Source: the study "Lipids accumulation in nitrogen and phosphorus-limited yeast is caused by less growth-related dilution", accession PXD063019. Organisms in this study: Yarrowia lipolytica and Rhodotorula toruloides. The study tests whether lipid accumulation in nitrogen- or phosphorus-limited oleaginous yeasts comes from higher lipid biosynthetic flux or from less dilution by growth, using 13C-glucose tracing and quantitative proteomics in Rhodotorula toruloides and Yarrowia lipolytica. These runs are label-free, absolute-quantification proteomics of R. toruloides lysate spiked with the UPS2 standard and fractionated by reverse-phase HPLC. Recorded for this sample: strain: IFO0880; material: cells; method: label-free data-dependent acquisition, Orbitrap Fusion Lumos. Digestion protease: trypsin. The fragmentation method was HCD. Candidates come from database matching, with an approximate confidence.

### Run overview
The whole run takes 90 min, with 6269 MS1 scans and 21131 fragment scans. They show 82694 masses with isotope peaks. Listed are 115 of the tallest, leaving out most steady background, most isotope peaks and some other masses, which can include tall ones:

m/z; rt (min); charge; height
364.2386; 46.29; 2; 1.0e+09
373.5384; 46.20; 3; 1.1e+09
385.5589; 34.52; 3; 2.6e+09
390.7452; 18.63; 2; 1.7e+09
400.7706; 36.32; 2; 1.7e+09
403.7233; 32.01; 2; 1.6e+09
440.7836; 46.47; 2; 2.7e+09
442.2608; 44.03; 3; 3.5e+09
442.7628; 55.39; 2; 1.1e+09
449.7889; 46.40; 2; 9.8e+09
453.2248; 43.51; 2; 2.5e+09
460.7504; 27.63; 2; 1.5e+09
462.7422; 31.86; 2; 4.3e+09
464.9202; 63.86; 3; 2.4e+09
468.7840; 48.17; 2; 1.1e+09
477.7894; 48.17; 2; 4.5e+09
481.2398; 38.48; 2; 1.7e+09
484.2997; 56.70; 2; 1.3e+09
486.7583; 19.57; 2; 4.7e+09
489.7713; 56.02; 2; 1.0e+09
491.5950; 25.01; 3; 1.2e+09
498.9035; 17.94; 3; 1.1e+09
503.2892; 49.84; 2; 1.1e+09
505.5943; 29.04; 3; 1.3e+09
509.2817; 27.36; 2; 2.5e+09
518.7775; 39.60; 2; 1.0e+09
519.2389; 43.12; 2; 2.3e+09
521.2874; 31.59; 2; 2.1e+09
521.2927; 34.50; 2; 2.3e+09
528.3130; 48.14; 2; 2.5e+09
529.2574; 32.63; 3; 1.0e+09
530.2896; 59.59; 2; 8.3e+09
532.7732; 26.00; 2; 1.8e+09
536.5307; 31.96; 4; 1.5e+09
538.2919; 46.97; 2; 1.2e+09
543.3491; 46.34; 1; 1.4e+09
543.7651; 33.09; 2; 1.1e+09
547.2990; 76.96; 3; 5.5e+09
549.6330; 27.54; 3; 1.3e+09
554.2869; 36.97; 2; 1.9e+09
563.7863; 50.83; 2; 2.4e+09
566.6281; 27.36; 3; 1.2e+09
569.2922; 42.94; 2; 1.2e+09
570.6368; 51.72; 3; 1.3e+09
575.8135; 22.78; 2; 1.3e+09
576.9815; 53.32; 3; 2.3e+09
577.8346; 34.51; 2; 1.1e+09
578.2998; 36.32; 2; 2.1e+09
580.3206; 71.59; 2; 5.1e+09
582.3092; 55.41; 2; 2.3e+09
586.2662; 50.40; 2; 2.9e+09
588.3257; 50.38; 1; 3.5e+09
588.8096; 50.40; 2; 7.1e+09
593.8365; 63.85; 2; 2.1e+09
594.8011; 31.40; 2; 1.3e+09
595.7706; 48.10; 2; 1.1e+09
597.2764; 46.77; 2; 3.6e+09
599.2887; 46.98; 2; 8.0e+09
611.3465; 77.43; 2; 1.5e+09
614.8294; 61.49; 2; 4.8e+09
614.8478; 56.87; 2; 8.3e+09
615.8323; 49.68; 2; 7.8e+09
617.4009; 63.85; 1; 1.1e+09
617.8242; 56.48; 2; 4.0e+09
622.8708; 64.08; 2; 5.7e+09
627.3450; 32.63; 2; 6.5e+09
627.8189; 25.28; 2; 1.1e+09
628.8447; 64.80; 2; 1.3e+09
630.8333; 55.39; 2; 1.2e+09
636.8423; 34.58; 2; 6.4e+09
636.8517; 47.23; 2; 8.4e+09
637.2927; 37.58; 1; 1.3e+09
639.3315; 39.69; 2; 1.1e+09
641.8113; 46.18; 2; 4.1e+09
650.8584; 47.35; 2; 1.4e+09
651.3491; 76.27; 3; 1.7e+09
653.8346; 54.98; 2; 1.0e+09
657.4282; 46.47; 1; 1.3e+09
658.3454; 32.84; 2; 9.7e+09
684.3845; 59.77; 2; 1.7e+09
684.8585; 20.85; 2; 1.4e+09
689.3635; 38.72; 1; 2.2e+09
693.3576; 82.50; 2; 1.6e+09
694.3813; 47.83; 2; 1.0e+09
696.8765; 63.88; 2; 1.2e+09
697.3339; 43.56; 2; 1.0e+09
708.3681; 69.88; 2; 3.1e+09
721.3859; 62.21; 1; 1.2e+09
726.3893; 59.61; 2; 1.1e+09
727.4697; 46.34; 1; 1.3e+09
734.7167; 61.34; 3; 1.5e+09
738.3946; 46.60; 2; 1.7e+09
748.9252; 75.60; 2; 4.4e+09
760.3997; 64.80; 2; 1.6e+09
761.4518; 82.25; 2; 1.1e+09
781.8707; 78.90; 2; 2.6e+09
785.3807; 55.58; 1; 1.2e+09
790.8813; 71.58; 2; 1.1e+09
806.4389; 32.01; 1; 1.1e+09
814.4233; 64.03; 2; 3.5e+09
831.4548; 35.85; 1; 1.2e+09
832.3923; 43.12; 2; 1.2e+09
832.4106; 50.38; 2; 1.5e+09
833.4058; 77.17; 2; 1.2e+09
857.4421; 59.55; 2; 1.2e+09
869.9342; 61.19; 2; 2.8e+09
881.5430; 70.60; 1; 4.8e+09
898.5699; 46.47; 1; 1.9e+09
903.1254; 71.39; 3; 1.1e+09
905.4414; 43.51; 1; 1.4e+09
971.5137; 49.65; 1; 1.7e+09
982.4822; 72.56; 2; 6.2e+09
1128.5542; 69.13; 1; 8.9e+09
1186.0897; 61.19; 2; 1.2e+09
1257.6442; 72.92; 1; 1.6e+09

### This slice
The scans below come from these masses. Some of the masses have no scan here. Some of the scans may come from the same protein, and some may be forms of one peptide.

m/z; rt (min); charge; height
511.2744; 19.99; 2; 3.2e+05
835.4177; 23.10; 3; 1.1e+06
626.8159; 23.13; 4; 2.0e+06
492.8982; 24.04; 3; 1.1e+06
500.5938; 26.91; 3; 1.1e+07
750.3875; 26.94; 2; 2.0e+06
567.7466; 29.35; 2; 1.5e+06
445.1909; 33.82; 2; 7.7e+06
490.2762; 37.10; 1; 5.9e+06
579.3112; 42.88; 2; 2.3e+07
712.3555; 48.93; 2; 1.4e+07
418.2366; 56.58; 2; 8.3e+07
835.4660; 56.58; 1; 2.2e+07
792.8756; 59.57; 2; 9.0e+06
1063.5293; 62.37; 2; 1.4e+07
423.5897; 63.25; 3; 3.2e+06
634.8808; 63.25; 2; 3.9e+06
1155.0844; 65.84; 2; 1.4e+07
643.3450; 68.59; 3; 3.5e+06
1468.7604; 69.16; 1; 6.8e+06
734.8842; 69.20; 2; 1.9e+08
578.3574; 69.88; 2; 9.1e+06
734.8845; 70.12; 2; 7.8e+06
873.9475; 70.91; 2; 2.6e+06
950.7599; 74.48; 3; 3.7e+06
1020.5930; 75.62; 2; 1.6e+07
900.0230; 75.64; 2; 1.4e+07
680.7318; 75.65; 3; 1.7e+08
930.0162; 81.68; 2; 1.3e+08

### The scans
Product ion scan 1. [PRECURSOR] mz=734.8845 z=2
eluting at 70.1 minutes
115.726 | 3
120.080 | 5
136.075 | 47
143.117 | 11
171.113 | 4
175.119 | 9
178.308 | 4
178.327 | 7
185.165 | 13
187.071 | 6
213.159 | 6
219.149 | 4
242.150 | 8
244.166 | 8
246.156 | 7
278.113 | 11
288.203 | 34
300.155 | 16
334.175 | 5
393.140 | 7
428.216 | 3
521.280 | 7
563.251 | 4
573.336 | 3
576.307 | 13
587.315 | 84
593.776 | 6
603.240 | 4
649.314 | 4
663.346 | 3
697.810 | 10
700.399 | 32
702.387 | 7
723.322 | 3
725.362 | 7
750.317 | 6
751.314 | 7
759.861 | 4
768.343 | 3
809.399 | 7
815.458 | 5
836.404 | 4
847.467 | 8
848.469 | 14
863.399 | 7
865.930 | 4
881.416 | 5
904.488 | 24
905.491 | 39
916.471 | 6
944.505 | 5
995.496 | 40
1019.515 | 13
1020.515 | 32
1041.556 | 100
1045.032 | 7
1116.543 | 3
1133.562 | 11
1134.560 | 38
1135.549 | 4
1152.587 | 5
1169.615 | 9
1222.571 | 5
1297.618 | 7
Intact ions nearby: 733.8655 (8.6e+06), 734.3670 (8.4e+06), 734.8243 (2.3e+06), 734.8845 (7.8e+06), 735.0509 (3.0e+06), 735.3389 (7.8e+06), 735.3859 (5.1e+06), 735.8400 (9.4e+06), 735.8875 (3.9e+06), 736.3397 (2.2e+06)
Call: DAIQPELELVDAR
Conf.: very strong, 99%
Lower-ranked matches: none close
From: BY PROTMAP: gi|472585185|gb|EMS22751.1| BAR adaptor protein [Rhodosporidium toruloides NP11] gi|647400049|emb|CDR45154.1| RHTO0S10e05644g1_1 [Rhodosporidium toruloides] (FGENESH: predicted gene_6.170, A0A0K3CFP3)
Fragment assignments: y1 175.119 | b2 187.071 | y2 246.156 | b3 300.155 | b4 428.216 | y9^2 521.280 | y5 573.336 | y10-H2O^2 576.307 | y7 815.458 | y8 944.505 | y9 1041.556 | y10-NH3 1152.587 | y10 1169.615

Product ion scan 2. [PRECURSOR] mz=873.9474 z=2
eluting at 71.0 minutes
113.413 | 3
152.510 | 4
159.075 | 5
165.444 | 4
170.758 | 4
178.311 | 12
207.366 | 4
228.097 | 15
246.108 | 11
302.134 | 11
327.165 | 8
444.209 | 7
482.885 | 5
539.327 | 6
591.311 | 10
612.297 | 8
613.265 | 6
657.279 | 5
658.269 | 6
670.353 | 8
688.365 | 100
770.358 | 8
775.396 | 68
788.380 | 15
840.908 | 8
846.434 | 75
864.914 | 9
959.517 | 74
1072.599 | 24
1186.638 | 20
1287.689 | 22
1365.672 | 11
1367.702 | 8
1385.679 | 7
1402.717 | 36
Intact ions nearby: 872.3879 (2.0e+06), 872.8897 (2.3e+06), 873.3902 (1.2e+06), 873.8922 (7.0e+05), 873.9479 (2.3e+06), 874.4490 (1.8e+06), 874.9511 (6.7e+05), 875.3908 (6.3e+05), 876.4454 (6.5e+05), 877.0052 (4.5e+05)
Call: SASVDTNLLASPPFAEK
Conf.: very strong, 99%
Lower-ranked matches: none close
From: CUE domain-containing protein (FGENESH: predicted gene_9.241, A0A0K3CH42)
Fragment assignments: b2 159.075 | b3-H2O 228.097 | b3 246.108 | int. SVD 302.134 | b4-H2O 327.165 | int. DTNL 444.209 | y5 591.311 | b7-H2O 657.279 | b7-NH3 658.269 | y6-H2O 670.353 | y6 688.365 | b8-H2O 770.358 | y7 775.396 | b8 788.380 | y8 846.434 | y9 959.517 | y10 1072.599 | y11 1186.638 | y12 1287.689 | y13-NH3 1385.679 | y13 1402.717

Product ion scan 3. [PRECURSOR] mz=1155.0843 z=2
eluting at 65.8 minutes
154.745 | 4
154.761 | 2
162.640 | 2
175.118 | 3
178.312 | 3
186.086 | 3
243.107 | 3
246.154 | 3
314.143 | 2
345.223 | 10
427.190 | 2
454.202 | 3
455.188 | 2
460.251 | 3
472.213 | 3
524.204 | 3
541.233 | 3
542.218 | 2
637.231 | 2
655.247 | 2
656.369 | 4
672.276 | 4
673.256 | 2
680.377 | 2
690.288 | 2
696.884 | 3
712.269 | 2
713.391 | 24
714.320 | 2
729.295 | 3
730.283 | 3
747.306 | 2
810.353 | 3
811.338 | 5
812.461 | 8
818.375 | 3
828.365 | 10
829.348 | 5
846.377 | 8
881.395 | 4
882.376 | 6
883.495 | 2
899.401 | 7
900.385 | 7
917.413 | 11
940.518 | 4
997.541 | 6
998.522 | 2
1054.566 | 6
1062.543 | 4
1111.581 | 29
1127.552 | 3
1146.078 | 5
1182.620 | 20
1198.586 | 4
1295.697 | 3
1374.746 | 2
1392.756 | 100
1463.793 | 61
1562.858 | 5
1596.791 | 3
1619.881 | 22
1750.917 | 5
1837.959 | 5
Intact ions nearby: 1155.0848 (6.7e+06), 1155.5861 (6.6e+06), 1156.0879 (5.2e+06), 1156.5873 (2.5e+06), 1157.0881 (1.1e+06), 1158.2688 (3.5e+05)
Call: NAGAGTSMGVAPLAGGGGAVGPVDVAR
Conf.: very strong, 99%
Lower-ranked matches: none close
From: Adenine deaminase (FGENESH: predicted gene_9.407, A0A0K3CL68)
Fragment assignments: y1 175.118 | b2 186.086 | b3 243.107 | y2 246.154 | b4 314.143 | y3 345.223 | b6-H2O 454.202 | b6-NH3 455.188 | y4 460.251 | b6 472.213 | b7-H2O 541.233 | b7-NH3 542.218 | y6 656.369 | b8-H2O 672.276 | b8-NH3 673.256 | b8 690.288 | y16^2 696.884 | y7 713.391 | b9-H2O 729.295 | b9-NH3 730.283 | b9 747.306 | y8 812.461 | a10 818.375 | b10-H2O 828.365 | b10-NH3 829.348 | b10 846.377 | y9 883.495 | b11-H2O 899.401 | b11-NH3 900.385 | b11 917.413 | y10 940.518 | y11 997.541 | y23^2 998.522 | y12 1054.566 | y25^2 1062.543 | y13 1111.581 | b13 1127.552 | parent-H2O^2 1146.078 | y14 1182.620 | b14 1198.586 | y15 1295.697 | y16-H2O 1374.746 | y16 1392.756 | y17 1463.793 | y18 1562.858 | b20 1596.791 | y19 1619.881 | y20 1750.917 | y21 1837.959

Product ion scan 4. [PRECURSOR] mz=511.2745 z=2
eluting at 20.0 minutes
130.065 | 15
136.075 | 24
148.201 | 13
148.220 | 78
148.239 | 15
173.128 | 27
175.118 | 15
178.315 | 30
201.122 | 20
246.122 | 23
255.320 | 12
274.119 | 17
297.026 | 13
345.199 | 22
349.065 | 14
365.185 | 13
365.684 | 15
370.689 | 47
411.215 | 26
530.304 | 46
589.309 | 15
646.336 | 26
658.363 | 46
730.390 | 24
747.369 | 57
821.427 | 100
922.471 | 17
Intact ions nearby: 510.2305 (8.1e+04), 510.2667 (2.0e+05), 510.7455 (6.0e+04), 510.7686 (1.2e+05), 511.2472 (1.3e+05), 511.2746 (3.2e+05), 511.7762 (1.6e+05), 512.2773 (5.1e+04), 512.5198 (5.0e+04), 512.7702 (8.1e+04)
Call: VTYQQVQR
Conf.: very strong, 99%
Lower-ranked matches: none close
From: FACT complex subunit POB3 (RHTO0S_12e03730g, A0A061BEP3)
Fragment assignments: imm Y 136.075 | a2 173.128 | y1 175.118 | b2 201.122 | y6^2 411.215 | y4 530.304 | y5 658.363 | y6 821.427 | y7 922.471

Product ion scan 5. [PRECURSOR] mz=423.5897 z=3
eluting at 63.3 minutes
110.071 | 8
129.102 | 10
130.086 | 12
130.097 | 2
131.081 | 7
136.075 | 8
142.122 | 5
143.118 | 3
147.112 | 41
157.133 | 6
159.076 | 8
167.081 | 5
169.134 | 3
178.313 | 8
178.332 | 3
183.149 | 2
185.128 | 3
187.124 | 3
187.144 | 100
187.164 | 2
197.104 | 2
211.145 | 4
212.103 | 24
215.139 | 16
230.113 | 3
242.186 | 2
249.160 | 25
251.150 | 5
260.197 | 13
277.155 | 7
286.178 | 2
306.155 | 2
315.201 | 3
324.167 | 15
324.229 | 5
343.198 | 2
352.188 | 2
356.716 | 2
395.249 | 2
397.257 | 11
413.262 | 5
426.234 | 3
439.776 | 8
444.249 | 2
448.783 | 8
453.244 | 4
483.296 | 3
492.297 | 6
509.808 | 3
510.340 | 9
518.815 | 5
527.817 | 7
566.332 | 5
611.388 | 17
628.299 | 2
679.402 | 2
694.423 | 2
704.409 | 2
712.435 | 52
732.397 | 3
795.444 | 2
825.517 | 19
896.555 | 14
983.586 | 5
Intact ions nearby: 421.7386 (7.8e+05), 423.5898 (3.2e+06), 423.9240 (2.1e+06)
Call: TIASALTTLHLK
Conf.: very strong, 99%
Lower-ranked matches: none close
From: Adenine deaminase (FGENESH: predicted gene_9.407, A0A0K3CL68)
Fragment assignments: imm H 110.071 | y1-H2O 129.102 | y1-NH3 130.086 | int. AS-CO 131.081 | y1 147.112 | int. IA-CO 157.133 | int. AS 159.076 | int. IA 185.128 | a2 187.144 | int. ASA-H2O 212.103 | b2 215.139 | int. ASA 230.113 | y2-H2O 242.186 | int. LH 251.150 | y2 260.197 | b3 286.178 | int. IASA 343.198 | y6^2 356.716 | y3 397.257 | y7^2 413.262 | b5-H2O 426.234 | y8-H2O^2 439.776 | b5 444.249 | y8^2 448.783 | int. TTLH 453.244 | y9-H2O^2 483.296 | y9^2 492.297 | y4 510.340 | y10-H2O^2 518.815 | y10^2 527.817 | y5 611.388 | y6-H2O 694.423 | y6 712.435 | y7 825.517 | y8 896.555 | y9 983.586

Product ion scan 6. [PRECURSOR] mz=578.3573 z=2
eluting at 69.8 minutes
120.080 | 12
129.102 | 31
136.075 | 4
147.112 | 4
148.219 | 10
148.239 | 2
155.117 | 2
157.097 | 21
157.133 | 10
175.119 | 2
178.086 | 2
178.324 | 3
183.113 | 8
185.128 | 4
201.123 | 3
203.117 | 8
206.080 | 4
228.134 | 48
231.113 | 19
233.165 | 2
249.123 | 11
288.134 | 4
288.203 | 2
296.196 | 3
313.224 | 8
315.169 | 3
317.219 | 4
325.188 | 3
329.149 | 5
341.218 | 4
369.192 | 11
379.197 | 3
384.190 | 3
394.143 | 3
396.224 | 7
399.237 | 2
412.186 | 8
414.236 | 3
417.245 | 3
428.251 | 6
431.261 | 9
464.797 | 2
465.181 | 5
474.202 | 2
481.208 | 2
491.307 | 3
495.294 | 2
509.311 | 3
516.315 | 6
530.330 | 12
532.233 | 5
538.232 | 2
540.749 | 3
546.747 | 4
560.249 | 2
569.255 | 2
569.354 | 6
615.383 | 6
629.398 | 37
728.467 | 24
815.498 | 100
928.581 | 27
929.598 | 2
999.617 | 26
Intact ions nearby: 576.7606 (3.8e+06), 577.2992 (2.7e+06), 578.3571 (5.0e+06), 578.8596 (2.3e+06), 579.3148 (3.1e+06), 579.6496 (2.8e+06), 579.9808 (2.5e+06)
Call: GVALSVVVNGLK
Conf.: very strong, 99%
Lower-ranked matches: none close
From: Adenine deaminase (FGENESH: predicted gene_9.407, A0A0K3CL68)
Fragment assignments: a2 129.102 | y1 147.112 | b2 157.097 | int. AL-CO 157.133 | int. LS-H2O 183.113 | int. AL 185.128 | int. LS 201.123 | b3 228.134 | a4 313.224 | y3 317.219 | b4 341.218 | y4-NH3 414.236 | b5 428.251 | y4 431.261 | y9^2 464.797 | y10-H2O^2 491.307 | b6-H2O 509.311 | y5 530.330 | parent-H2O^2 569.354 | y6 629.398 | y7 728.467 | y8 815.498 | y9 928.581 | y10 999.617

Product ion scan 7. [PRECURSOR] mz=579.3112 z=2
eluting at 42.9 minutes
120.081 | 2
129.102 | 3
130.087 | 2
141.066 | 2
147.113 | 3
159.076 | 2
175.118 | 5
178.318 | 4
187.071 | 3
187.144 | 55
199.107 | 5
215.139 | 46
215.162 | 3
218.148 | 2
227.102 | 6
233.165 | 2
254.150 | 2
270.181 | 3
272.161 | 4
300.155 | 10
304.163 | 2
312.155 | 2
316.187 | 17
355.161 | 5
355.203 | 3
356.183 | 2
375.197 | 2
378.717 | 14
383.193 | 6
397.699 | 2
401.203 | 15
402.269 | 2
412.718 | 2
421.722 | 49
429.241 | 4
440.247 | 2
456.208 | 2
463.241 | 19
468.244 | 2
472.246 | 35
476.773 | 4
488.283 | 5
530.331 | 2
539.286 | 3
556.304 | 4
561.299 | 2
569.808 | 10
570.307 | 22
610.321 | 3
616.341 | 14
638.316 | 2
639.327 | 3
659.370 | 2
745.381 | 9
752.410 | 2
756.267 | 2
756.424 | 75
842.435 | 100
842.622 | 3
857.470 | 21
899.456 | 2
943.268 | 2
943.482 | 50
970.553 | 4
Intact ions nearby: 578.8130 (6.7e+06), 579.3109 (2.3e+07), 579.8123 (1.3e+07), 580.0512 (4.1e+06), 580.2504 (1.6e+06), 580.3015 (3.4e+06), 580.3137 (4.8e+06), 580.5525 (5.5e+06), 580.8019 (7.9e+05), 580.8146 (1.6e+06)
Call: TLTPEQLAER
Conf.: very strong, 99%
Lower-ranked matches: none close
From: BY PROTMAP: gi|472581323|gb|EMS19067.1| Set and Cytidine deaminase-like domain containing protein [Rhodosporidium toruloides NP11] gi|647399877|emb|CDR44858.1| RHTO0S10e01926g1_1 [Rhodosporidium to... (FGENESH: predicted gene_6.320, A0A0K3CG34)
Fragment assignments: y1 175.118 | a2 187.144 | int. TP 199.107 | b2 215.139 | int. PE 227.102 | y2 304.163 | b3 316.187 | int. PEQ 355.161 | y3 375.197 | y7-H2O^2 412.718 | y7^2 421.722 | int. TPEQ 456.208 | y8-H2O^2 463.241 | int. PEQL 468.244 | y8^2 472.246 | y4 488.283 | parent-H2O^2 570.307 | y5 616.341 | y6 745.381 | y7 842.435 | y8 943.482

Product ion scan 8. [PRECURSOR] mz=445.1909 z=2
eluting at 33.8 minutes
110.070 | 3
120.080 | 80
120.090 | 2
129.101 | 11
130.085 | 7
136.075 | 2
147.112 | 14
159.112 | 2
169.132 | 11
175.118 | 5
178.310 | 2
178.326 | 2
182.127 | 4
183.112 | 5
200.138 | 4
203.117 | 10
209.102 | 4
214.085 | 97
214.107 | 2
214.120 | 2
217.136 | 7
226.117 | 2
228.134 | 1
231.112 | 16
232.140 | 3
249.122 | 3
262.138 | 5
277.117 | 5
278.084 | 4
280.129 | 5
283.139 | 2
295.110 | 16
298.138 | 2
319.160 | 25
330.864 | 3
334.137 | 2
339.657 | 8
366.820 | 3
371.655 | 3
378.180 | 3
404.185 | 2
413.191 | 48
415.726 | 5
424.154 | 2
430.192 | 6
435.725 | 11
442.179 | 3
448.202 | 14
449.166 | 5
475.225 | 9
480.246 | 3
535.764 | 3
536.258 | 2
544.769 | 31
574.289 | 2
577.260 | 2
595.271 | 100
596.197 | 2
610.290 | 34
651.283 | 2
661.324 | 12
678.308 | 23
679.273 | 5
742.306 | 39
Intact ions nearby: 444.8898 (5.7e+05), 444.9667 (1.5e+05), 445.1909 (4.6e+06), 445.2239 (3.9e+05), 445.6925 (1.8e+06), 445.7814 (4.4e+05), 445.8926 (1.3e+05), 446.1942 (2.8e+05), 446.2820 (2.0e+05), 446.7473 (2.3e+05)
Call: FM[+15.9949]FEGDK
Conf.: very strong, 99%
Lower-ranked matches: none close
From: RHTO0S01e06172g1_1 (RHTO0S_01e06172g, A0A061ADX9)
Fragment assignments: imm F 120.080 | y1-H2O 129.101 | y1-NH3 130.085 | y1 147.112 | b2-CH4SO 231.112 | int. FE-CO 249.122 | y2 262.138 | int. FE 277.117 | b2 295.110 | y5^2 298.138 | y3 319.160 | int. FEG 334.137 | y6-CH4SO^2 339.657 | y6^2 371.655 | b3-CH4SO 378.180 | parent-CH4SO^2 413.191 | int. M[+15.9949]FE 424.154 | y4-H2O 430.192 | b3 442.179 | y4 448.202 | int. FEGD 449.166 | y5-H2O 577.260 | y5 595.271 | y6-CH4SO 678.308 | b6-CH4SO 679.273 | y6 742.306

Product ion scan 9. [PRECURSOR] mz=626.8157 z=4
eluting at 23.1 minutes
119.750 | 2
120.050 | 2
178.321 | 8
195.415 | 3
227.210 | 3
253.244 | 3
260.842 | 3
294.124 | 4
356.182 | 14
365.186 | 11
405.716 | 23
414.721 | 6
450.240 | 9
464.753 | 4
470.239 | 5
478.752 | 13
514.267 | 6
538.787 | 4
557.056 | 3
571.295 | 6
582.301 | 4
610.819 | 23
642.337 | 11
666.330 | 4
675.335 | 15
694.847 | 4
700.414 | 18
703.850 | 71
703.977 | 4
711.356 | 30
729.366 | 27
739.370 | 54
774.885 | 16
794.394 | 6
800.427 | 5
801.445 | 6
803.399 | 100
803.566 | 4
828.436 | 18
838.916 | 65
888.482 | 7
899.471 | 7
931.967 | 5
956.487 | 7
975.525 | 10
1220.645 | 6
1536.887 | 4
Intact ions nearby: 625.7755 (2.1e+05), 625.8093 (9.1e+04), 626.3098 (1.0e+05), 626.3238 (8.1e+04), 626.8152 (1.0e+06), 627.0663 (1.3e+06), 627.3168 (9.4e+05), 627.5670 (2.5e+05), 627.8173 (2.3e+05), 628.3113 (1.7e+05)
Call: ARANSAASVAGAAGEGSTSSTPTAAGRK
Conf.: very strong, 99%
Lower-ranked matches: none close
From: BY PROTMAP: gi|342319729|gb|EGU11676.1| Proteophosphoglycan ppg4 [Rhodotorula glutinis ATCC 204091] (FGENESH: predicted gene_6.404, A0A0K3CK69)
Fragment assignments: b8-H2O^2 356.182 | b8^2 365.186 | b9-H2O^2 405.716 | b9^2 414.721 | b10^2 450.240 | b11-NH3^2 470.239 | b11^2 478.752 | b12^2 514.267 | y11^2 538.787 | b6 571.295 | y12^2 582.301 | y13^2 610.819 | b7 642.337 | y14-H2O^2 666.330 | y14^2 675.335 | y15-H2O^2 694.847 | y7 700.414 | y15^2 703.850 | b8-H2O 711.356 | b8 729.366 | y16^2 739.370 | y17^2 774.885 | y18-H2O^2 794.394 | y18^2 803.399 | b9 828.436 | y19^2 838.916 | y9 888.482 | b10 899.471 | y21^2 931.967 | b11 956.487 | y10 975.525 | y13 1220.645

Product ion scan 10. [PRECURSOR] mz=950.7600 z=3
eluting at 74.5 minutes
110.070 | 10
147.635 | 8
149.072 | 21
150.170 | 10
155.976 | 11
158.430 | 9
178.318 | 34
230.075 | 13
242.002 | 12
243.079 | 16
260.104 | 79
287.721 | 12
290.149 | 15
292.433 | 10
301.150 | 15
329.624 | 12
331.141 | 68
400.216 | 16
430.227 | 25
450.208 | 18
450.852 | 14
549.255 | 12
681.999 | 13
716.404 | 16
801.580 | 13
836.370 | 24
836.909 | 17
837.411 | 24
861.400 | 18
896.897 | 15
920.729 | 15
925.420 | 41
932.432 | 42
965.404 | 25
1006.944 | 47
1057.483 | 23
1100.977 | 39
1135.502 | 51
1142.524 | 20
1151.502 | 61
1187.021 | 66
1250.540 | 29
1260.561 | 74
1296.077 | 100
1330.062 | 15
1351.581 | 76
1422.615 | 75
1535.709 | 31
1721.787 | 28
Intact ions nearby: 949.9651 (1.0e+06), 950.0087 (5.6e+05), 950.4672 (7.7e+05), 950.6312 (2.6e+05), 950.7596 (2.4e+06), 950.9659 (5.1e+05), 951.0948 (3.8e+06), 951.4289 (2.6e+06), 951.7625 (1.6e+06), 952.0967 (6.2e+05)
Call: MQAFATSTYGADALATDGLETMHYER
Conf.: very strong, 99%
Lower-ranked matches: none close
From: BY PROTMAP: gi|472585185|gb|EMS22751.1| BAR adaptor protein [Rhodosporidium toruloides NP11] gi|647400049|emb|CDR45154.1| RHTO0S10e05644g1_1 [Rhodosporidium toruloides] (FGENESH: predicted gene_6.170, A0A0K3CFP3)
Fragment assignments: imm H 110.070 | b2-NH3 243.079 | b2 260.104 | int. AFA 290.149 | b3 331.141 | b5 549.255 | y6 836.370 | y15^2 861.400 | y16^2 896.897 | y17^2 925.420 | y7 965.404 | y18^2 1006.944 | y19^2 1057.483 | y20^2 1100.977 | y9 1135.502 | y21-H2O^2 1142.524 | y21^2 1151.502 | y22^2 1187.021 | y10 1250.540 | y23^2 1260.561 | y24^2 1296.077 | b25-NH3^2 1330.062 | y11 1351.581 | y12 1422.615 | y13 1535.709 | y15 1721.787

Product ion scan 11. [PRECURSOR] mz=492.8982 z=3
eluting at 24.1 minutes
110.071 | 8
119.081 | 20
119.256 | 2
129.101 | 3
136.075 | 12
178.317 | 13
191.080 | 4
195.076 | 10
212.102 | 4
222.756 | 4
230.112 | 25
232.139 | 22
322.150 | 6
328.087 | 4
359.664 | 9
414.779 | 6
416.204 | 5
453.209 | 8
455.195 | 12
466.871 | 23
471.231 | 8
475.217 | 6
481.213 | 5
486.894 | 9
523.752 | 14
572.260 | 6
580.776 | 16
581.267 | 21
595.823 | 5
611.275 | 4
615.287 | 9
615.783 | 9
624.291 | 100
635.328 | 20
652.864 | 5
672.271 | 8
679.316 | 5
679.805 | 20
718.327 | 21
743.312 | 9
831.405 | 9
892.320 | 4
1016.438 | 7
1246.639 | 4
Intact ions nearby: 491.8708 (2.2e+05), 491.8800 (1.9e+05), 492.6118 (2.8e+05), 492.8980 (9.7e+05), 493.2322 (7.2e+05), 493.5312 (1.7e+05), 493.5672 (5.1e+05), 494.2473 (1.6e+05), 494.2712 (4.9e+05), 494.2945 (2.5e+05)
Call: TQSNSQLHSFDGR
Conf.: very strong, 99%
Lower-ranked matches: none close
From: BY PROTMAP: gi|342319729|gb|EGU11676.1| Proteophosphoglycan ppg4 [Rhodotorula glutinis ATCC 204091] (FGENESH: predicted gene_6.404, A0A0K3CK69)
Fragment assignments: imm H 110.071 | b2-H2O 212.102 | b2 230.112 | y2 232.139 | y6^2 359.664 | y7^2 416.204 | y8-H2O^2 471.231 | parent-H2O^3 486.894 | y9^2 523.752 | y10-NH3^2 572.260 | y10^2 580.776 | y5 581.267 | y11-H2O^2 615.287 | y11-NH3^2 615.783 | y11^2 624.291 | y12-H2O^2 679.316 | y12-NH3^2 679.805 | y6 718.327 | y7 831.405

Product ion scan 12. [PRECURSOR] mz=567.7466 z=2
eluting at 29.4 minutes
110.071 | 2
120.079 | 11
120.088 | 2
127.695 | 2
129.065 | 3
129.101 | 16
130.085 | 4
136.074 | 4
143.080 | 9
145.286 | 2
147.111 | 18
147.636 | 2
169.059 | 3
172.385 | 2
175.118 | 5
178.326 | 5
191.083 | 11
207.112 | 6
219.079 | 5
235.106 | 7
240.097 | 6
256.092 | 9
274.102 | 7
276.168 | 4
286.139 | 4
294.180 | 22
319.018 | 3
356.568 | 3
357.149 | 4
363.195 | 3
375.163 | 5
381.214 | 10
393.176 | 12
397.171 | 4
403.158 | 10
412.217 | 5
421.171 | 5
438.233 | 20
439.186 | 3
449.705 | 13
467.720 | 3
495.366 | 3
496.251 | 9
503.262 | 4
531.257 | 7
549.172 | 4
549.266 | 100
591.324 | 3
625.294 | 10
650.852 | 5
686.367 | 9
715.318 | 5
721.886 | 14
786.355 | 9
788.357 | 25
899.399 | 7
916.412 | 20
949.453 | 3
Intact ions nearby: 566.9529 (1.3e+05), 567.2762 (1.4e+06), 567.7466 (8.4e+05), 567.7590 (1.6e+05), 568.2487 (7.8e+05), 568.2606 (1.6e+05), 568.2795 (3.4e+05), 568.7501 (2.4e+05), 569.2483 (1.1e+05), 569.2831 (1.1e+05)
Call: SMQYESYAR
Conf.: very strong, 99%
Lower-ranked matches: none close
From: BY PROTMAP: gi|472586515|gb|EMS24034.1| spindle pole body component Alp6 [Rhodosporidium toruloides NP11] gi|647397918|emb|CDR41343.1| RHTO0S06e00936g1_1 [Rhodosporidium toruloides] (FGENESH: predicted gene_2.38, A0A0K3C825)
Fragment assignments: imm Y 136.074 | y1 175.118 | a2 191.083 | b2 219.079 | int. QYE-H2O 403.158 | int. QYE 421.171 | y7-H2O^2 449.705 | y4 496.251 | y5 625.294 | y6 788.357 | y7 916.412

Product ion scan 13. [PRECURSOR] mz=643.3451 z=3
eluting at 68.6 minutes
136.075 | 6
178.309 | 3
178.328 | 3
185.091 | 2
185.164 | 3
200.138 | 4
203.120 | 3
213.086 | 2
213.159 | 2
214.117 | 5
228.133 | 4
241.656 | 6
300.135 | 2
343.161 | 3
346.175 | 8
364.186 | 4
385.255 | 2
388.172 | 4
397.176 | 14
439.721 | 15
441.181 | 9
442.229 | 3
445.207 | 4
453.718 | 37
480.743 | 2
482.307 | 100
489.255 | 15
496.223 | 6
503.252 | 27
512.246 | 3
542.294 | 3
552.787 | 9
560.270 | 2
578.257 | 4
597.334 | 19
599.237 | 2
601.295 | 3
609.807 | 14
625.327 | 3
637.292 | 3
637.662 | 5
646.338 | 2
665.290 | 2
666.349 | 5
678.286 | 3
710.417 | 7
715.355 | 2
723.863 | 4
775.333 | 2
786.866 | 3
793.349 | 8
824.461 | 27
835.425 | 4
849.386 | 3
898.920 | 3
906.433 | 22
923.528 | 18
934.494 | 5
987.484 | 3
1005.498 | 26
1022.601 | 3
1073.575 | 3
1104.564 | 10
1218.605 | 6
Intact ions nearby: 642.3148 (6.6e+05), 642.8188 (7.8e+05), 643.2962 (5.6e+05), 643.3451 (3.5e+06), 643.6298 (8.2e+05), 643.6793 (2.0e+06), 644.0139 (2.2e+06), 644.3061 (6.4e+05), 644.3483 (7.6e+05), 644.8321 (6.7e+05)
Call: PDDIHSQLVVNIDPPIR
Conf.: very strong, 99%
Lower-ranked matches: none close
From: FACT complex subunit POB3 (RHTO0S_12e03730g, A0A061BEP3)
Fragment assignments: a2 185.091 | int. LV-CO 185.164 | int. NI-CO 200.138 | b2 213.086 | int. LV 213.159 | int. VN 214.117 | int. NI 228.133 | y4^2 241.656 | int. NID 343.161 | y3 385.255 | b7-H2O^2 388.172 | b7^2 397.176 | int. VNID 442.229 | b8-NH3^2 445.207 | b8^2 453.718 | y4 482.307 | b9^2 503.252 | b10^2 552.787 | b5 578.257 | y5 597.334 | b11-NH3^2 601.295 | b11^2 609.807 | a6 637.292 | b6 665.290 | b12^2 666.349 | y6 710.417 | b13-NH3^2 715.355 | b13^2 723.863 | b7-H2O 775.333 | b7 793.349 | y7 824.461 | b8 906.433 | y8 923.528 | b9-H2O 987.484 | b9 1005.498 | y9 1022.601 | b10 1104.564 | b11 1218.605

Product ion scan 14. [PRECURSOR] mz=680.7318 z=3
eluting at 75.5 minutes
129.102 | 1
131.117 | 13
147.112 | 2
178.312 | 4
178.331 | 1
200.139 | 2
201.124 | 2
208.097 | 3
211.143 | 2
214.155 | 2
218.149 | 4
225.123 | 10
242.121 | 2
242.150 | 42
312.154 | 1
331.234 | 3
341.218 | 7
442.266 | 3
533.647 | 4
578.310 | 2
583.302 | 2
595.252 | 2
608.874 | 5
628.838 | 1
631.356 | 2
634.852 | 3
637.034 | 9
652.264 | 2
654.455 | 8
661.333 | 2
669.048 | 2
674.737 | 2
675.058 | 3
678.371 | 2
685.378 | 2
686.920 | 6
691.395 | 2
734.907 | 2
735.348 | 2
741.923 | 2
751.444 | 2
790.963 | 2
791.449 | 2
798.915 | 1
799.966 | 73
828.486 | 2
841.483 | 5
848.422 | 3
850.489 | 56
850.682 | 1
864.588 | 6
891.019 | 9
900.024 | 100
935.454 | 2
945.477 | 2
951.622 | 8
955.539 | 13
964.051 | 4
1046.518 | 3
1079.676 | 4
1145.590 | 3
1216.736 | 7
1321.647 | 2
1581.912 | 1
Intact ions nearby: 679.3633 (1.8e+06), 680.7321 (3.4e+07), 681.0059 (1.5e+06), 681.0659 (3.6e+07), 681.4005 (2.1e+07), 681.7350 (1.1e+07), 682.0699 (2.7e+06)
Call: LQVTPEGVHQSPIPLLLAK
Conf.: very strong, 99%
Lower-ranked matches: none close
From: Adenine deaminase (FGENESH: predicted gene_9.407, A0A0K3CL68)
Fragment assignments: y1-H2O 129.102 | y1 147.112 | y2-H2O 200.139 | y2-NH3 201.124 | int. PI 211.143 | a2 214.155 | y2 218.149 | b2-NH3 225.123 | b2 242.150 | y3 331.234 | b3 341.218 | b4 442.266 | y11^2 608.874 | y6 654.455 | parent-NH3^3 675.058 | y13^2 686.920 | y14^2 751.444 | y15-H2O^2 790.963 | y15-NH3^2 791.449 | y15^2 799.966 | y16-H2O^2 841.483 | y16^2 850.489 | y8 864.588 | y17-H2O^2 891.019 | y17^2 900.024 | y9 951.622 | y18-NH3^2 955.539 | y18^2 964.051 | y10 1079.676 | y11 1216.736 | y15-NH3 1581.912

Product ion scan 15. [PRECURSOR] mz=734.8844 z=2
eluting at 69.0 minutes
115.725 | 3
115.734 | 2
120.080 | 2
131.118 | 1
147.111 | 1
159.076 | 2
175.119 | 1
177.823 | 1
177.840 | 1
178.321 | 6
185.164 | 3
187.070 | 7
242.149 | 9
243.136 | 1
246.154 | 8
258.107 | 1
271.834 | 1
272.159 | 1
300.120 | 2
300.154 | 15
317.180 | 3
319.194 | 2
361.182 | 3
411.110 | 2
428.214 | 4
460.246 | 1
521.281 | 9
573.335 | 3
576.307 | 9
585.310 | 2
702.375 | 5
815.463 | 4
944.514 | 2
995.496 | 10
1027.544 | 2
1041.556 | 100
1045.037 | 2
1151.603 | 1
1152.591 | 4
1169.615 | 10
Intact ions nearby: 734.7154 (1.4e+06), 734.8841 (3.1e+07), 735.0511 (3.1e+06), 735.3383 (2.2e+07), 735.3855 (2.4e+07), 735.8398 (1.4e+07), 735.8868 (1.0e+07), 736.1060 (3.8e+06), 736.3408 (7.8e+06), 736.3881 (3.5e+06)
Same precursor as scan 1. Shared peaks include scan 1's y1, y2, y5, y7, y8, y9, y9^2 and y10.
Call: DAIQPELELVDAR
Conf.: very strong, 99%
Lower-ranked matches: none close
From: BY PROTMAP: gi|472585185|gb|EMS22751.1| BAR adaptor protein [Rhodosporidium toruloides NP11] gi|647400049|emb|CDR45154.1| RHTO0S10e05644g1_1 [Rhodosporidium toruloides] (FGENESH: predicted gene_6.170, A0A0K3CFP3)
Fragment assignments: a2 159.076 | y1 175.119 | b2 187.070 | int. IQ 242.149 | int. EL 243.136 | y2 246.154 | a3 272.159 | b3 300.154 | y3 361.182 | b4 428.214 | y4 460.246 | y9^2 521.281 | y5 573.335 | y10-H2O^2 576.307 | y10^2 585.310 | y6 702.375 | y7 815.463 | y8 944.514 | y9 1041.556 | y10-H2O 1151.603 | y10-NH3 1152.591 | y10 1169.615

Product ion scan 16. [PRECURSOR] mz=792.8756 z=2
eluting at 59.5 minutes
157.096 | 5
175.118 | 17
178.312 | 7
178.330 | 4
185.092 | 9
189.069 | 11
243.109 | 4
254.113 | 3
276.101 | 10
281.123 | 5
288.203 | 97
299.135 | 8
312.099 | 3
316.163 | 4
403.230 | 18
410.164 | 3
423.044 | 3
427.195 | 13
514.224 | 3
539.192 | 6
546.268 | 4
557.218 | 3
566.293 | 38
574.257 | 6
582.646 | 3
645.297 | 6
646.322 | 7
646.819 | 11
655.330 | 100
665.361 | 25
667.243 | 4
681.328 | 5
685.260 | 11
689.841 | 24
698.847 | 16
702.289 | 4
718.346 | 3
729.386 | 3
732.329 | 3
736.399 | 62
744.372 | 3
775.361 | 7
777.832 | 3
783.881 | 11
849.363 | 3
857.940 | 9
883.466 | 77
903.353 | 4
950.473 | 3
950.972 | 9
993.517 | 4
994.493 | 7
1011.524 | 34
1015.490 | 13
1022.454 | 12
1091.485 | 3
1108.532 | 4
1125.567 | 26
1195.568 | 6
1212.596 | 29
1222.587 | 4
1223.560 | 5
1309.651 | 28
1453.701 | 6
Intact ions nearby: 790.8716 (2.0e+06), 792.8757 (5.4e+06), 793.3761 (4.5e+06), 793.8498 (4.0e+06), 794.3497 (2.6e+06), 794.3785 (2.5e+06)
Call: MGSPSNQFAVYDIR
Conf.: very strong, 99%
Lower-ranked matches: none close
From: BY PROTMAP: gi|342319729|gb|EGU11676.1| Proteophosphoglycan ppg4 [Rhodotorula glutinis ATCC 204091] (FGENESH: predicted gene_6.404, A0A0K3CK69)
Fragment assignments: int. SP-CO 157.096 | y1 175.118 | int. SP 185.092 | b2 189.069 | int. NQ 243.109 | b3 276.101 | int. PSN-H2O 281.123 | y2 288.203 | int. PSN 299.135 | y3 403.230 | int. PSNQ 427.195 | y4 566.293 | int. PSNQF 574.257 | int. PSNQFA 645.297 | y11-H2O^2 646.322 | y11-NH3^2 646.819 | y11^2 655.330 | y5 665.361 | b7-NH3 685.260 | y12-H2O^2 689.841 | y12^2 698.847 | b7 702.289 | y13-H2O^2 718.346 | y6 736.399 | y7 883.466 | y8-H2O 993.517 | y8-NH3 994.493 | y8 1011.524 | y9-NH3 1108.532 | y9 1125.567 | y10-NH3 1195.568 | y10 1212.596 | y11 1309.651 | y13 1453.701

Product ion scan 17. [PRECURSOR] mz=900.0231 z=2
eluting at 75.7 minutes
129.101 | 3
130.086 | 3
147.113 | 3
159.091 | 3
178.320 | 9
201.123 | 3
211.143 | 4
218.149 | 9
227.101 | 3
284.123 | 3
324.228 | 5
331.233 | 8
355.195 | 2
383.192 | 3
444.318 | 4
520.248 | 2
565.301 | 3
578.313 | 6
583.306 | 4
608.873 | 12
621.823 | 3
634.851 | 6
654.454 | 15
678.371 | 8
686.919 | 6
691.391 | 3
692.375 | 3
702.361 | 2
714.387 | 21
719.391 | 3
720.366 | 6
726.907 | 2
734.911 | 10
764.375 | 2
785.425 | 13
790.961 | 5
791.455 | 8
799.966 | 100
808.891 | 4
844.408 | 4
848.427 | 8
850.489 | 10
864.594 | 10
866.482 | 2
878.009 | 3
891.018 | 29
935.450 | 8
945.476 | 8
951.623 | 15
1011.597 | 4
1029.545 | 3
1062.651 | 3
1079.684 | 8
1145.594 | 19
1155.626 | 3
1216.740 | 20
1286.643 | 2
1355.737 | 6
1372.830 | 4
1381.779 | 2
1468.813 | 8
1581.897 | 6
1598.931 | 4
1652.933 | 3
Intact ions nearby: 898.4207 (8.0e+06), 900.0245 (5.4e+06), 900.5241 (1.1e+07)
Compared with scan 14, this peptide measures about 241.14 Da lighter. The two peak together, so the shorter may have broken off the longer in the ion source. Shared peaks include that scan's y8, y9, y10, y11, y11^2, y13^2, y15^2 and y16^2. Moved by the same mass: scan 14's b4 to 201.123 (b2 here).
Call: VTPEGVHQSPIPLLLAK
Conf.: very strong, 99%
Lower-ranked matches: none close
From: Adenine deaminase (FGENESH: predicted gene_9.407, A0A0K3CL68)
Fragment assignments: y1-H2O 129.101 | y1-NH3 130.086 | y1 147.113 | b2 201.123 | int. PI 211.143 | y2 218.149 | int. PE 227.101 | int. PEG 284.123 | int. IPL 324.228 | y3 331.233 | int. PEGV 383.192 | y4 444.318 | int. PEGVH 520.248 | b6-H2O 565.301 | b6 583.306 | y11^2 608.873 | b12^2 621.823 | y6 654.454 | b13^2 678.371 | y13^2 686.919 | a7 692.375 | b7-H2O 702.361 | b7 720.366 | b14^2 734.911 | y15-H2O^2 790.961 | b15^2 791.455 | y15^2 799.966 | b8 848.427 | y16^2 850.489 | y8 864.594 | parent-H2O^2 891.018 | b9 935.450 | y9 951.623 | y10-NH3 1062.651 | y10 1079.684 | b11 1145.594 | y11 1216.740 | b13 1355.737 | y13 1372.830 | b14 1468.813 | b15 1581.897 | y15 1598.931 | b16 1652.933

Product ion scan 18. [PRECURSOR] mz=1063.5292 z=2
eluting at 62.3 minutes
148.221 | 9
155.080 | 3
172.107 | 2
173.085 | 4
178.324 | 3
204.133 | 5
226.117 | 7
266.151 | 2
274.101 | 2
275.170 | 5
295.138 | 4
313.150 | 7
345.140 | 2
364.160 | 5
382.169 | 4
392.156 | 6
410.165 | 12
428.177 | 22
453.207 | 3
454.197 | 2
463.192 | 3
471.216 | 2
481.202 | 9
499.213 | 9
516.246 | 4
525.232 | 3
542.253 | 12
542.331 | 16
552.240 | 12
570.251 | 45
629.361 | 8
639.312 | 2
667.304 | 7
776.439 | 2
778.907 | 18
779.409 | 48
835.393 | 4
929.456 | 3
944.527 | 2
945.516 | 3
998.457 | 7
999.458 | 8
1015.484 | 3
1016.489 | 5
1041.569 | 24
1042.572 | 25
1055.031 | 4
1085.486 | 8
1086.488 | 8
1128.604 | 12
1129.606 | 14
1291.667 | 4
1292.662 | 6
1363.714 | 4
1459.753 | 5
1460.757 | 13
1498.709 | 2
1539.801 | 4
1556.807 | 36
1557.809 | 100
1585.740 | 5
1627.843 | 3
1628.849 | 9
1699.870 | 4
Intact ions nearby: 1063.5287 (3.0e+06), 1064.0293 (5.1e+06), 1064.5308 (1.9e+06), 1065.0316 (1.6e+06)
Call: PGASDAAPPAYSPPAFSPGLAGK
Conf.: very strong, 99%
Lower-ranked matches: none close
From: BY PROTMAP: gi|472585185|gb|EMS22751.1| BAR adaptor protein [Rhodosporidium toruloides NP11] gi|647400049|emb|CDR45154.1| RHTO0S10e05644g1_1 [Rhodosporidium toruloides] (FGENESH: predicted gene_6.170, A0A0K3CFP3)
Fragment assignments: b2 155.080 | y2 204.133 | b3 226.117 | int. APP 266.151 | int. ASD 274.101 | y3 275.170 | b4-H2O 295.138 | b4 313.150 | int. ASDA 345.140 | b5-H2O 410.165 | b5 428.177 | a6 471.216 | b6-H2O 481.202 | b6 499.213 | int. PPAYS 516.246 | a7 542.253 | y6 542.331 | b7-H2O 552.240 | b7 570.251 | y7 629.361 | a8 639.312 | b8 667.304 | y16^2 778.907 | b10 835.393 | y10 944.527 | b11 998.457 | b11 M+1 999.458 | y11 1041.569 | y11 M+1 1042.572 | b12 1085.486 | b12 M+1 1086.488 | y12 1128.604 | y12 M+1 1129.606 | y13 1291.667 | y13 M+1 1292.662 | y15 1459.753 | y16 1556.807 | y17 1627.843

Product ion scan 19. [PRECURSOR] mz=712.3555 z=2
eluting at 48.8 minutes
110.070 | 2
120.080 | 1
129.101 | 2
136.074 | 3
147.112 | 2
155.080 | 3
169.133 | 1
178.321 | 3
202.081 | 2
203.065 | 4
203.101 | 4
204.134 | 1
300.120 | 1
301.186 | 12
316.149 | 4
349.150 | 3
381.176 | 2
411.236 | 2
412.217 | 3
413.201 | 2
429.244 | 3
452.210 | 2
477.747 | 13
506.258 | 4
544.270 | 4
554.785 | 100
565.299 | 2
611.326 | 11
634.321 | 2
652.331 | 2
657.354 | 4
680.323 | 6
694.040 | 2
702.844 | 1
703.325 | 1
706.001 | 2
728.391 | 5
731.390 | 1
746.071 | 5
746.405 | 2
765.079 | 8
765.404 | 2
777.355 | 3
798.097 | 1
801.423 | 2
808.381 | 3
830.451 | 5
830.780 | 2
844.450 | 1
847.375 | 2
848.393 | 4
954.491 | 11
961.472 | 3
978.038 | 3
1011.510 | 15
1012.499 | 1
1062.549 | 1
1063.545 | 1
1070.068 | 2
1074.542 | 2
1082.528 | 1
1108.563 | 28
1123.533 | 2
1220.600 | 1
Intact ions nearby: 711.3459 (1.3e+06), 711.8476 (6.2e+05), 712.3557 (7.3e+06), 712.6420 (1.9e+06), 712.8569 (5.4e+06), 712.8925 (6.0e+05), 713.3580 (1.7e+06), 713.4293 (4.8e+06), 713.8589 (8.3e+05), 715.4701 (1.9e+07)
Call: SDLPGPEALDQPGK
Conf.: very strong, 99%
Lower-ranked matches: none close
From: BY PROTMAP: gi|472587821|gb|EMS25317.1| phospholipase A-2-activating protein [Rhodosporidium toruloides NP11] gi|647398882|emb|CDR43145.1| RHTO0S07e08812g1_1 [Rhodosporidium toruloides] (FGENESH: predicted gene_7.296, A0A0K3CHT3)
Fragment assignments: y1-H2O 129.101 | y1 147.112 | int. PG 155.080 | b2 203.065 | y2 204.134 | y3 301.186 | b3 316.149 | int. PGPE 381.176 | y4-H2O 411.236 | y4-NH3 412.217 | b4 413.201 | y4 429.244 | b5-H2O 452.210 | y9^2 477.747 | y10^2 506.258 | y5 544.270 | y11^2 554.785 | int. PGPEAL 565.299 | y12^2 611.326 | y6 657.354 | y7 728.391 | y9 954.491 | y10 1011.510 | y11 1108.563 | b11 1123.533

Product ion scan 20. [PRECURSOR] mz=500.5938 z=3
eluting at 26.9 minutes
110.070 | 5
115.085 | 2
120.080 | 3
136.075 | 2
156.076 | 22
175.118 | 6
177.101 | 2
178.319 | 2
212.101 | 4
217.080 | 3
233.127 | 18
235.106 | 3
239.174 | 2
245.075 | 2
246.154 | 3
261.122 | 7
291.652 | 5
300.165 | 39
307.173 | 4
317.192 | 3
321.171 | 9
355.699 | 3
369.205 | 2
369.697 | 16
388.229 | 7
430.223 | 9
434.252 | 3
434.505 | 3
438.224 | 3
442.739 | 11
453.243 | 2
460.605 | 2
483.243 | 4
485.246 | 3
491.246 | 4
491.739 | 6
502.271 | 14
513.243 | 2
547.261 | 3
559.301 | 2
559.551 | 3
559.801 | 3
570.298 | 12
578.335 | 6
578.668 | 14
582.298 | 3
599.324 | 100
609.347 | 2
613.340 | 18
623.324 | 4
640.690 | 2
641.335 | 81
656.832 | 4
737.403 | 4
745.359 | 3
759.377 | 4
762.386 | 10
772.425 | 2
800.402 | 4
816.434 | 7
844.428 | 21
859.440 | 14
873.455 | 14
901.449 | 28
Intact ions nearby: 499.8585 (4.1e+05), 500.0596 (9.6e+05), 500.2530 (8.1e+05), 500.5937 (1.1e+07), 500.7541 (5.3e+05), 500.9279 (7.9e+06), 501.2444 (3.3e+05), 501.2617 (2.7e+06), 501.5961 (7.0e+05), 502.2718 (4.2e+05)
Call: ERVGAGAPYPNAAAR
Conf.: very strong, 99%
Lower-ranked matches: none close
From: BY PROTMAP: gi|342319729|gb|EGU11676.1| Proteophosphoglycan ppg4 [Rhodotorula glutinis ATCC 204091] (FGENESH: predicted gene_6.404, A0A0K3CK69)
Fragment assignments: imm Y 136.075 | y1 175.118 | int. PN 212.101 | int. PY-CO 233.127 | y2 246.154 | int. PY 261.122 | y6-NH3^2 291.652 | y6^2 300.165 | y3 317.192 | b7^2 321.171 | b8^2 369.697 | y4 388.229 | y8^2 430.223 | y5-NH3 485.246 | b10-NH3^2 491.246 | y5 502.271 | b6 570.298 | y6-NH3 582.298 | y6 599.324 | a7 613.340 | b7-H2O 623.324 | b7 641.335 | y7-NH3 745.359 | y7 762.386 | y8 859.440 | a9 873.455 | b9 901.449

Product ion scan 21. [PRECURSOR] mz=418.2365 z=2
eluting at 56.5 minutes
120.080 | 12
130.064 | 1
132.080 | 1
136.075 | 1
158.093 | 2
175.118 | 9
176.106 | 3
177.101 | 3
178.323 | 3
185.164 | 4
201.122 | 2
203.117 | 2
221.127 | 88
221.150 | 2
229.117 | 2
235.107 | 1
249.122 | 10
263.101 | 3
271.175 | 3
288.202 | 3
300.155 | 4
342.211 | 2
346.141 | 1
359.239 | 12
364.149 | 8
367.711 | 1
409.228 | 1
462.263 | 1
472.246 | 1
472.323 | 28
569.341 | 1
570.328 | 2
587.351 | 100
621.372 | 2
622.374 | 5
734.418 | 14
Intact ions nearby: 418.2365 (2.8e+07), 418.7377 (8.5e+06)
Call: TFDLAIR
Conf.: very strong, 99%
Lower-ranked matches: none close
From: FACT complex subunit POB3 (RHTO0S_12e03730g, A0A061BEP3)
Fragment assignments: imm F 120.080 | y1-NH3 158.093 | y1 175.118 | int. DL-CO 201.122 | a2 221.127 | int. DL 229.117 | int. FD-CO 235.107 | b2 249.122 | int. FD 263.101 | y2-NH3 271.175 | y2 288.202 | int. DLA 300.155 | y3-NH3 342.211 | b3-H2O 346.141 | y3 359.239 | b3 364.149 | y6^2 367.711 | parent-H2O^2 409.228 | y4 472.323 | y5-H2O 569.341 | y5-NH3 570.328 | y5 587.351 | y6 734.418

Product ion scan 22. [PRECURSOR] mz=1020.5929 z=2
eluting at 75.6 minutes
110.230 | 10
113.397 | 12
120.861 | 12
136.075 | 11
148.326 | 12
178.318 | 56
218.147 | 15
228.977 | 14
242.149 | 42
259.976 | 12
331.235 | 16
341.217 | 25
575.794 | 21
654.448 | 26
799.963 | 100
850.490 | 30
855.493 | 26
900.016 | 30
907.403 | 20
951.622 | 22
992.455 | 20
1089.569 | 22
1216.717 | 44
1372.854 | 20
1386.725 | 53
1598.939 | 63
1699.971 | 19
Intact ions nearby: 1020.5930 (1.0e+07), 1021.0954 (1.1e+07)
Same neutral mass as scan 14, at another charge and at about the same time. The peaks in common include scan 14's y2, y3, y6, y9, y11, y15^2, y16^2 and y17^2.
Call: LQVTPEGVHQSPIPLLLAK
Conf.: very strong, 99%
Lower-ranked matches: none close
From: Adenine deaminase (FGENESH: predicted gene_9.407, A0A0K3CL68)
Fragment assignments: y2 218.147 | b2 242.149 | y3 331.235 | b3 341.217 | y6 654.448 | y15^2 799.963 | y16^2 850.490 | b16^2 855.493 | y17^2 900.016 | y9 951.622 | b10 1089.569 | y11 1216.717 | y13 1372.854 | b13 1386.725 | y15 1598.939 | y16 1699.971

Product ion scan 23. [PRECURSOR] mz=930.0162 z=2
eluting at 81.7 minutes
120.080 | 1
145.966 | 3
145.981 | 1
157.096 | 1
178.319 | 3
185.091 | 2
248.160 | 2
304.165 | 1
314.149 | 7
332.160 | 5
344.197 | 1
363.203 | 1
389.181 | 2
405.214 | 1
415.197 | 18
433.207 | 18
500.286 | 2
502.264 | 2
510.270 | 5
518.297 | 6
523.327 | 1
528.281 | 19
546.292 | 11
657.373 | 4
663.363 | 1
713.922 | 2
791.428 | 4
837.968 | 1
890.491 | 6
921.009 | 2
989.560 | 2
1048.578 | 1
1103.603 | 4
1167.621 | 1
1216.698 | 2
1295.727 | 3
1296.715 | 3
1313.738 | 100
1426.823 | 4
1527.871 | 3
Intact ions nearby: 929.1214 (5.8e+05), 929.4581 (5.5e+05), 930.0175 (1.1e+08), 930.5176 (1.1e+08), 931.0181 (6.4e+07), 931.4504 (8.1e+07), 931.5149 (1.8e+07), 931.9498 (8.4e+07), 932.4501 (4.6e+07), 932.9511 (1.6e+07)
Call: PSFTIPLNVVQNTSITK
Conf.: very strong, 99%
Lower-ranked matches: none close
From: FACT complex subunit POB3 (RHTO0S_12e03730g, A0A061BEP3)
Fragment assignments: imm F 120.080 | a2 157.096 | b2 185.091 | y2 248.160 | a3 304.165 | b3-H2O 314.149 | b3 332.160 | a4 405.214 | b4-H2O 415.197 | b4 433.207 | a5 518.297 | b5-H2O 528.281 | b5 546.292 | y12^2 657.373 | y6 663.363 | y13^2 713.922 | y7 791.428 | y15^2 837.968 | y8 890.491 | parent-H2O^2 921.009 | y9 989.560 | y10 1103.603 | y11 1216.698 | y12-H2O 1295.727 | y12-NH3 1296.715 | y12 1313.738 | y13 1426.823 | y14 1527.871

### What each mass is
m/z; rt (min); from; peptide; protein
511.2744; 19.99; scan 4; VTYQQVQR; FACT complex subunit POB3 (A0A061BEP3)
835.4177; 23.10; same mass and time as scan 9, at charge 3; ARANSAASVAGAAGEGSTSSTPTAAGRK; BY PROTMAP: gi|342319729|gb|EGU11676.1| Proteophosphoglycan ppg4 [Rhodotorula glutinis ATCC 204091] (A0A0K3CK69)
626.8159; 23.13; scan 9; ARANSAASVAGAAGEGSTSSTPTAAGRK; BY PROTMAP: gi|342319729|gb|EGU11676.1| Proteophosphoglycan ppg4 [Rhodotorula glutinis ATCC 204091] (A0A0K3CK69)
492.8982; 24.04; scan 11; TQSNSQLHSFDGR; BY PROTMAP: gi|342319729|gb|EGU11676.1| Proteophosphoglycan ppg4 [Rhodotorula glutinis ATCC 204091] (A0A0K3CK69)
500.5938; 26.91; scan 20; ERVGAGAPYPNAAAR; BY PROTMAP: gi|342319729|gb|EGU11676.1| Proteophosphoglycan ppg4 [Rhodotorula glutinis ATCC 204091] (A0A0K3CK69)
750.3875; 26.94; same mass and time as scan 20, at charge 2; ERVGAGAPYPNAAAR; BY PROTMAP: gi|342319729|gb|EGU11676.1| Proteophosphoglycan ppg4 [Rhodotorula glutinis ATCC 204091] (A0A0K3CK69)
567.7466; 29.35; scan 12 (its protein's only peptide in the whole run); SMQYESYAR; BY PROTMAP: gi|472586515|gb|EMS24034.1| spindle pole body component Alp6 [Rhodosporidium toruloides NP11] gi|647397918|emb|CDR41343.1| RHTO0S06e00936g1_1 [Rhodosporidium toruloides] (A0A0K3C825) (rests on one peptide)
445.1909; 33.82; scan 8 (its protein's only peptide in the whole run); FM[+15.9949]FEGDK; RHTO0S01e06172g1_1 (A0A061ADX9) (rests on one peptide)
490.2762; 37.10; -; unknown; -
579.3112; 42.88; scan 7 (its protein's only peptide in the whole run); TLTPEQLAER; BY PROTMAP: gi|472581323|gb|EMS19067.1| Set and Cytidine deaminase-like domain containing protein [Rhodosporidium toruloides NP11] gi|647399877|emb|CDR44858.1| RHTO0S10e01926g1_1 [Rhodosporidium to... (A0A0K3CG34) (rests on one peptide)
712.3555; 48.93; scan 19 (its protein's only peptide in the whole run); SDLPGPEALDQPGK; BY PROTMAP: gi|472587821|gb|EMS25317.1| phospholipase A-2-activating protein [Rhodosporidium toruloides NP11] gi|647398882|emb|CDR43145.1| RHTO0S07e08812g1_1 [Rhodosporidium toruloides] (A0A0K3CHT3) (rests on one peptide)
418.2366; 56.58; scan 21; TFDLAIR; FACT complex subunit POB3 (A0A061BEP3)
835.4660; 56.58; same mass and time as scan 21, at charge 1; TFDLAIR; FACT complex subunit POB3 (A0A061BEP3)
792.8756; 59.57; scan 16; MGSPSNQFAVYDIR; BY PROTMAP: gi|342319729|gb|EGU11676.1| Proteophosphoglycan ppg4 [Rhodotorula glutinis ATCC 204091] (A0A0K3CK69)
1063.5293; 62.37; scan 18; PGASDAAPPAYSPPAFSPGLAGK; BY PROTMAP: gi|472585185|gb|EMS22751.1| BAR adaptor protein [Rhodosporidium toruloides NP11] gi|647400049|emb|CDR45154.1| RHTO0S10e05644g1_1 [Rhodosporidium toruloides] (A0A0K3CFP3)
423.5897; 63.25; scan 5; TIASALTTLHLK; Adenine deaminase (A0A0K3CL68)
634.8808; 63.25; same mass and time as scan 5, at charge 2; TIASALTTLHLK; Adenine deaminase (A0A0K3CL68)
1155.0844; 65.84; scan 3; NAGAGTSMGVAPLAGGGGAVGPVDVAR; Adenine deaminase (A0A0K3CL68)
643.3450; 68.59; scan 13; PDDIHSQLVVNIDPPIR; FACT complex subunit POB3 (A0A061BEP3)
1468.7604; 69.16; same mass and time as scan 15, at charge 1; DAIQPELELVDAR; BY PROTMAP: gi|472585185|gb|EMS22751.1| BAR adaptor protein [Rhodosporidium toruloides NP11] gi|647400049|emb|CDR45154.1| RHTO0S10e05644g1_1 [Rhodosporidium toruloides] (A0A0K3CFP3)
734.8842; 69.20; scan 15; DAIQPELELVDAR; BY PROTMAP: gi|472585185|gb|EMS22751.1| BAR adaptor protein [Rhodosporidium toruloides NP11] gi|647400049|emb|CDR45154.1| RHTO0S10e05644g1_1 [Rhodosporidium toruloides] (A0A0K3CFP3)
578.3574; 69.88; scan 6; GVALSVVVNGLK; Adenine deaminase (A0A0K3CL68)
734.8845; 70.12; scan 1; DAIQPELELVDAR; BY PROTMAP: gi|472585185|gb|EMS22751.1| BAR adaptor protein [Rhodosporidium toruloides NP11] gi|647400049|emb|CDR45154.1| RHTO0S10e05644g1_1 [Rhodosporidium toruloides] (A0A0K3CFP3)
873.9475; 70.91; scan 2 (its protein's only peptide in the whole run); SASVDTNLLASPPFAEK; CUE domain-containing protein (A0A0K3CH42) (rests on one peptide)
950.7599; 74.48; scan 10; MQAFATSTYGADALATDGLETMHYER; BY PROTMAP: gi|472585185|gb|EMS22751.1| BAR adaptor protein [Rhodosporidium toruloides NP11] gi|647400049|emb|CDR45154.1| RHTO0S10e05644g1_1 [Rhodosporidium toruloides] (A0A0K3CFP3)
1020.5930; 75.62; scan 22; LQVTPEGVHQSPIPLLLAK; Adenine deaminase (A0A0K3CL68)
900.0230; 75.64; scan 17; VTPEGVHQSPIPLLLAK; Adenine deaminase (A0A0K3CL68)
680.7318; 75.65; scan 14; LQVTPEGVHQSPIPLLLAK; Adenine deaminase (A0A0K3CL68)
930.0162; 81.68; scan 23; PSFTIPLNVVQNTSITK; FACT complex subunit POB3 (A0A061BEP3)

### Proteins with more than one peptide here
- Scans 1, 10, 15 and 18: 3 peptides of BY PROTMAP: gi|472585185|gb|EMS22751.1| BAR adaptor protein [Rhodosporidium toruloides NP11] gi|647400049|emb|CDR45154.1| RHTO0S10e05644g1_1 [Rhodosporidium toruloides] (FGENESH: predicted gene_6.170, A0A0K3CFP3). These scans cover residues 111-123, 234-259 and 321-343 of its 416 residues.
- Scans 3, 5, 6, 14, 17 and 22: 5 peptides of Adenine deaminase (FGENESH: predicted gene_9.407, A0A0K3CL68). These scans cover residues 225-236, 385-411, 640-651 and 786-804 of its 877 residues.
- Scans 4, 13, 21 and 23: 4 peptides of FACT complex subunit POB3 (RHTO0S_12e03730g, A0A061BEP3). These scans cover residues 125-141, 284-291, 298-314 and 441-447 of its 586 residues.
- Scans 9, 11, 16 and 20: 4 peptides of BY PROTMAP: gi|342319729|gb|EGU11676.1| Proteophosphoglycan ppg4 [Rhodotorula glutinis ATCC 204091] (FGENESH: predicted gene_6.404, A0A0K3CK69). These scans cover residues 1236-1248, 1467-1480 and 3778-3820 of its 3827 residues.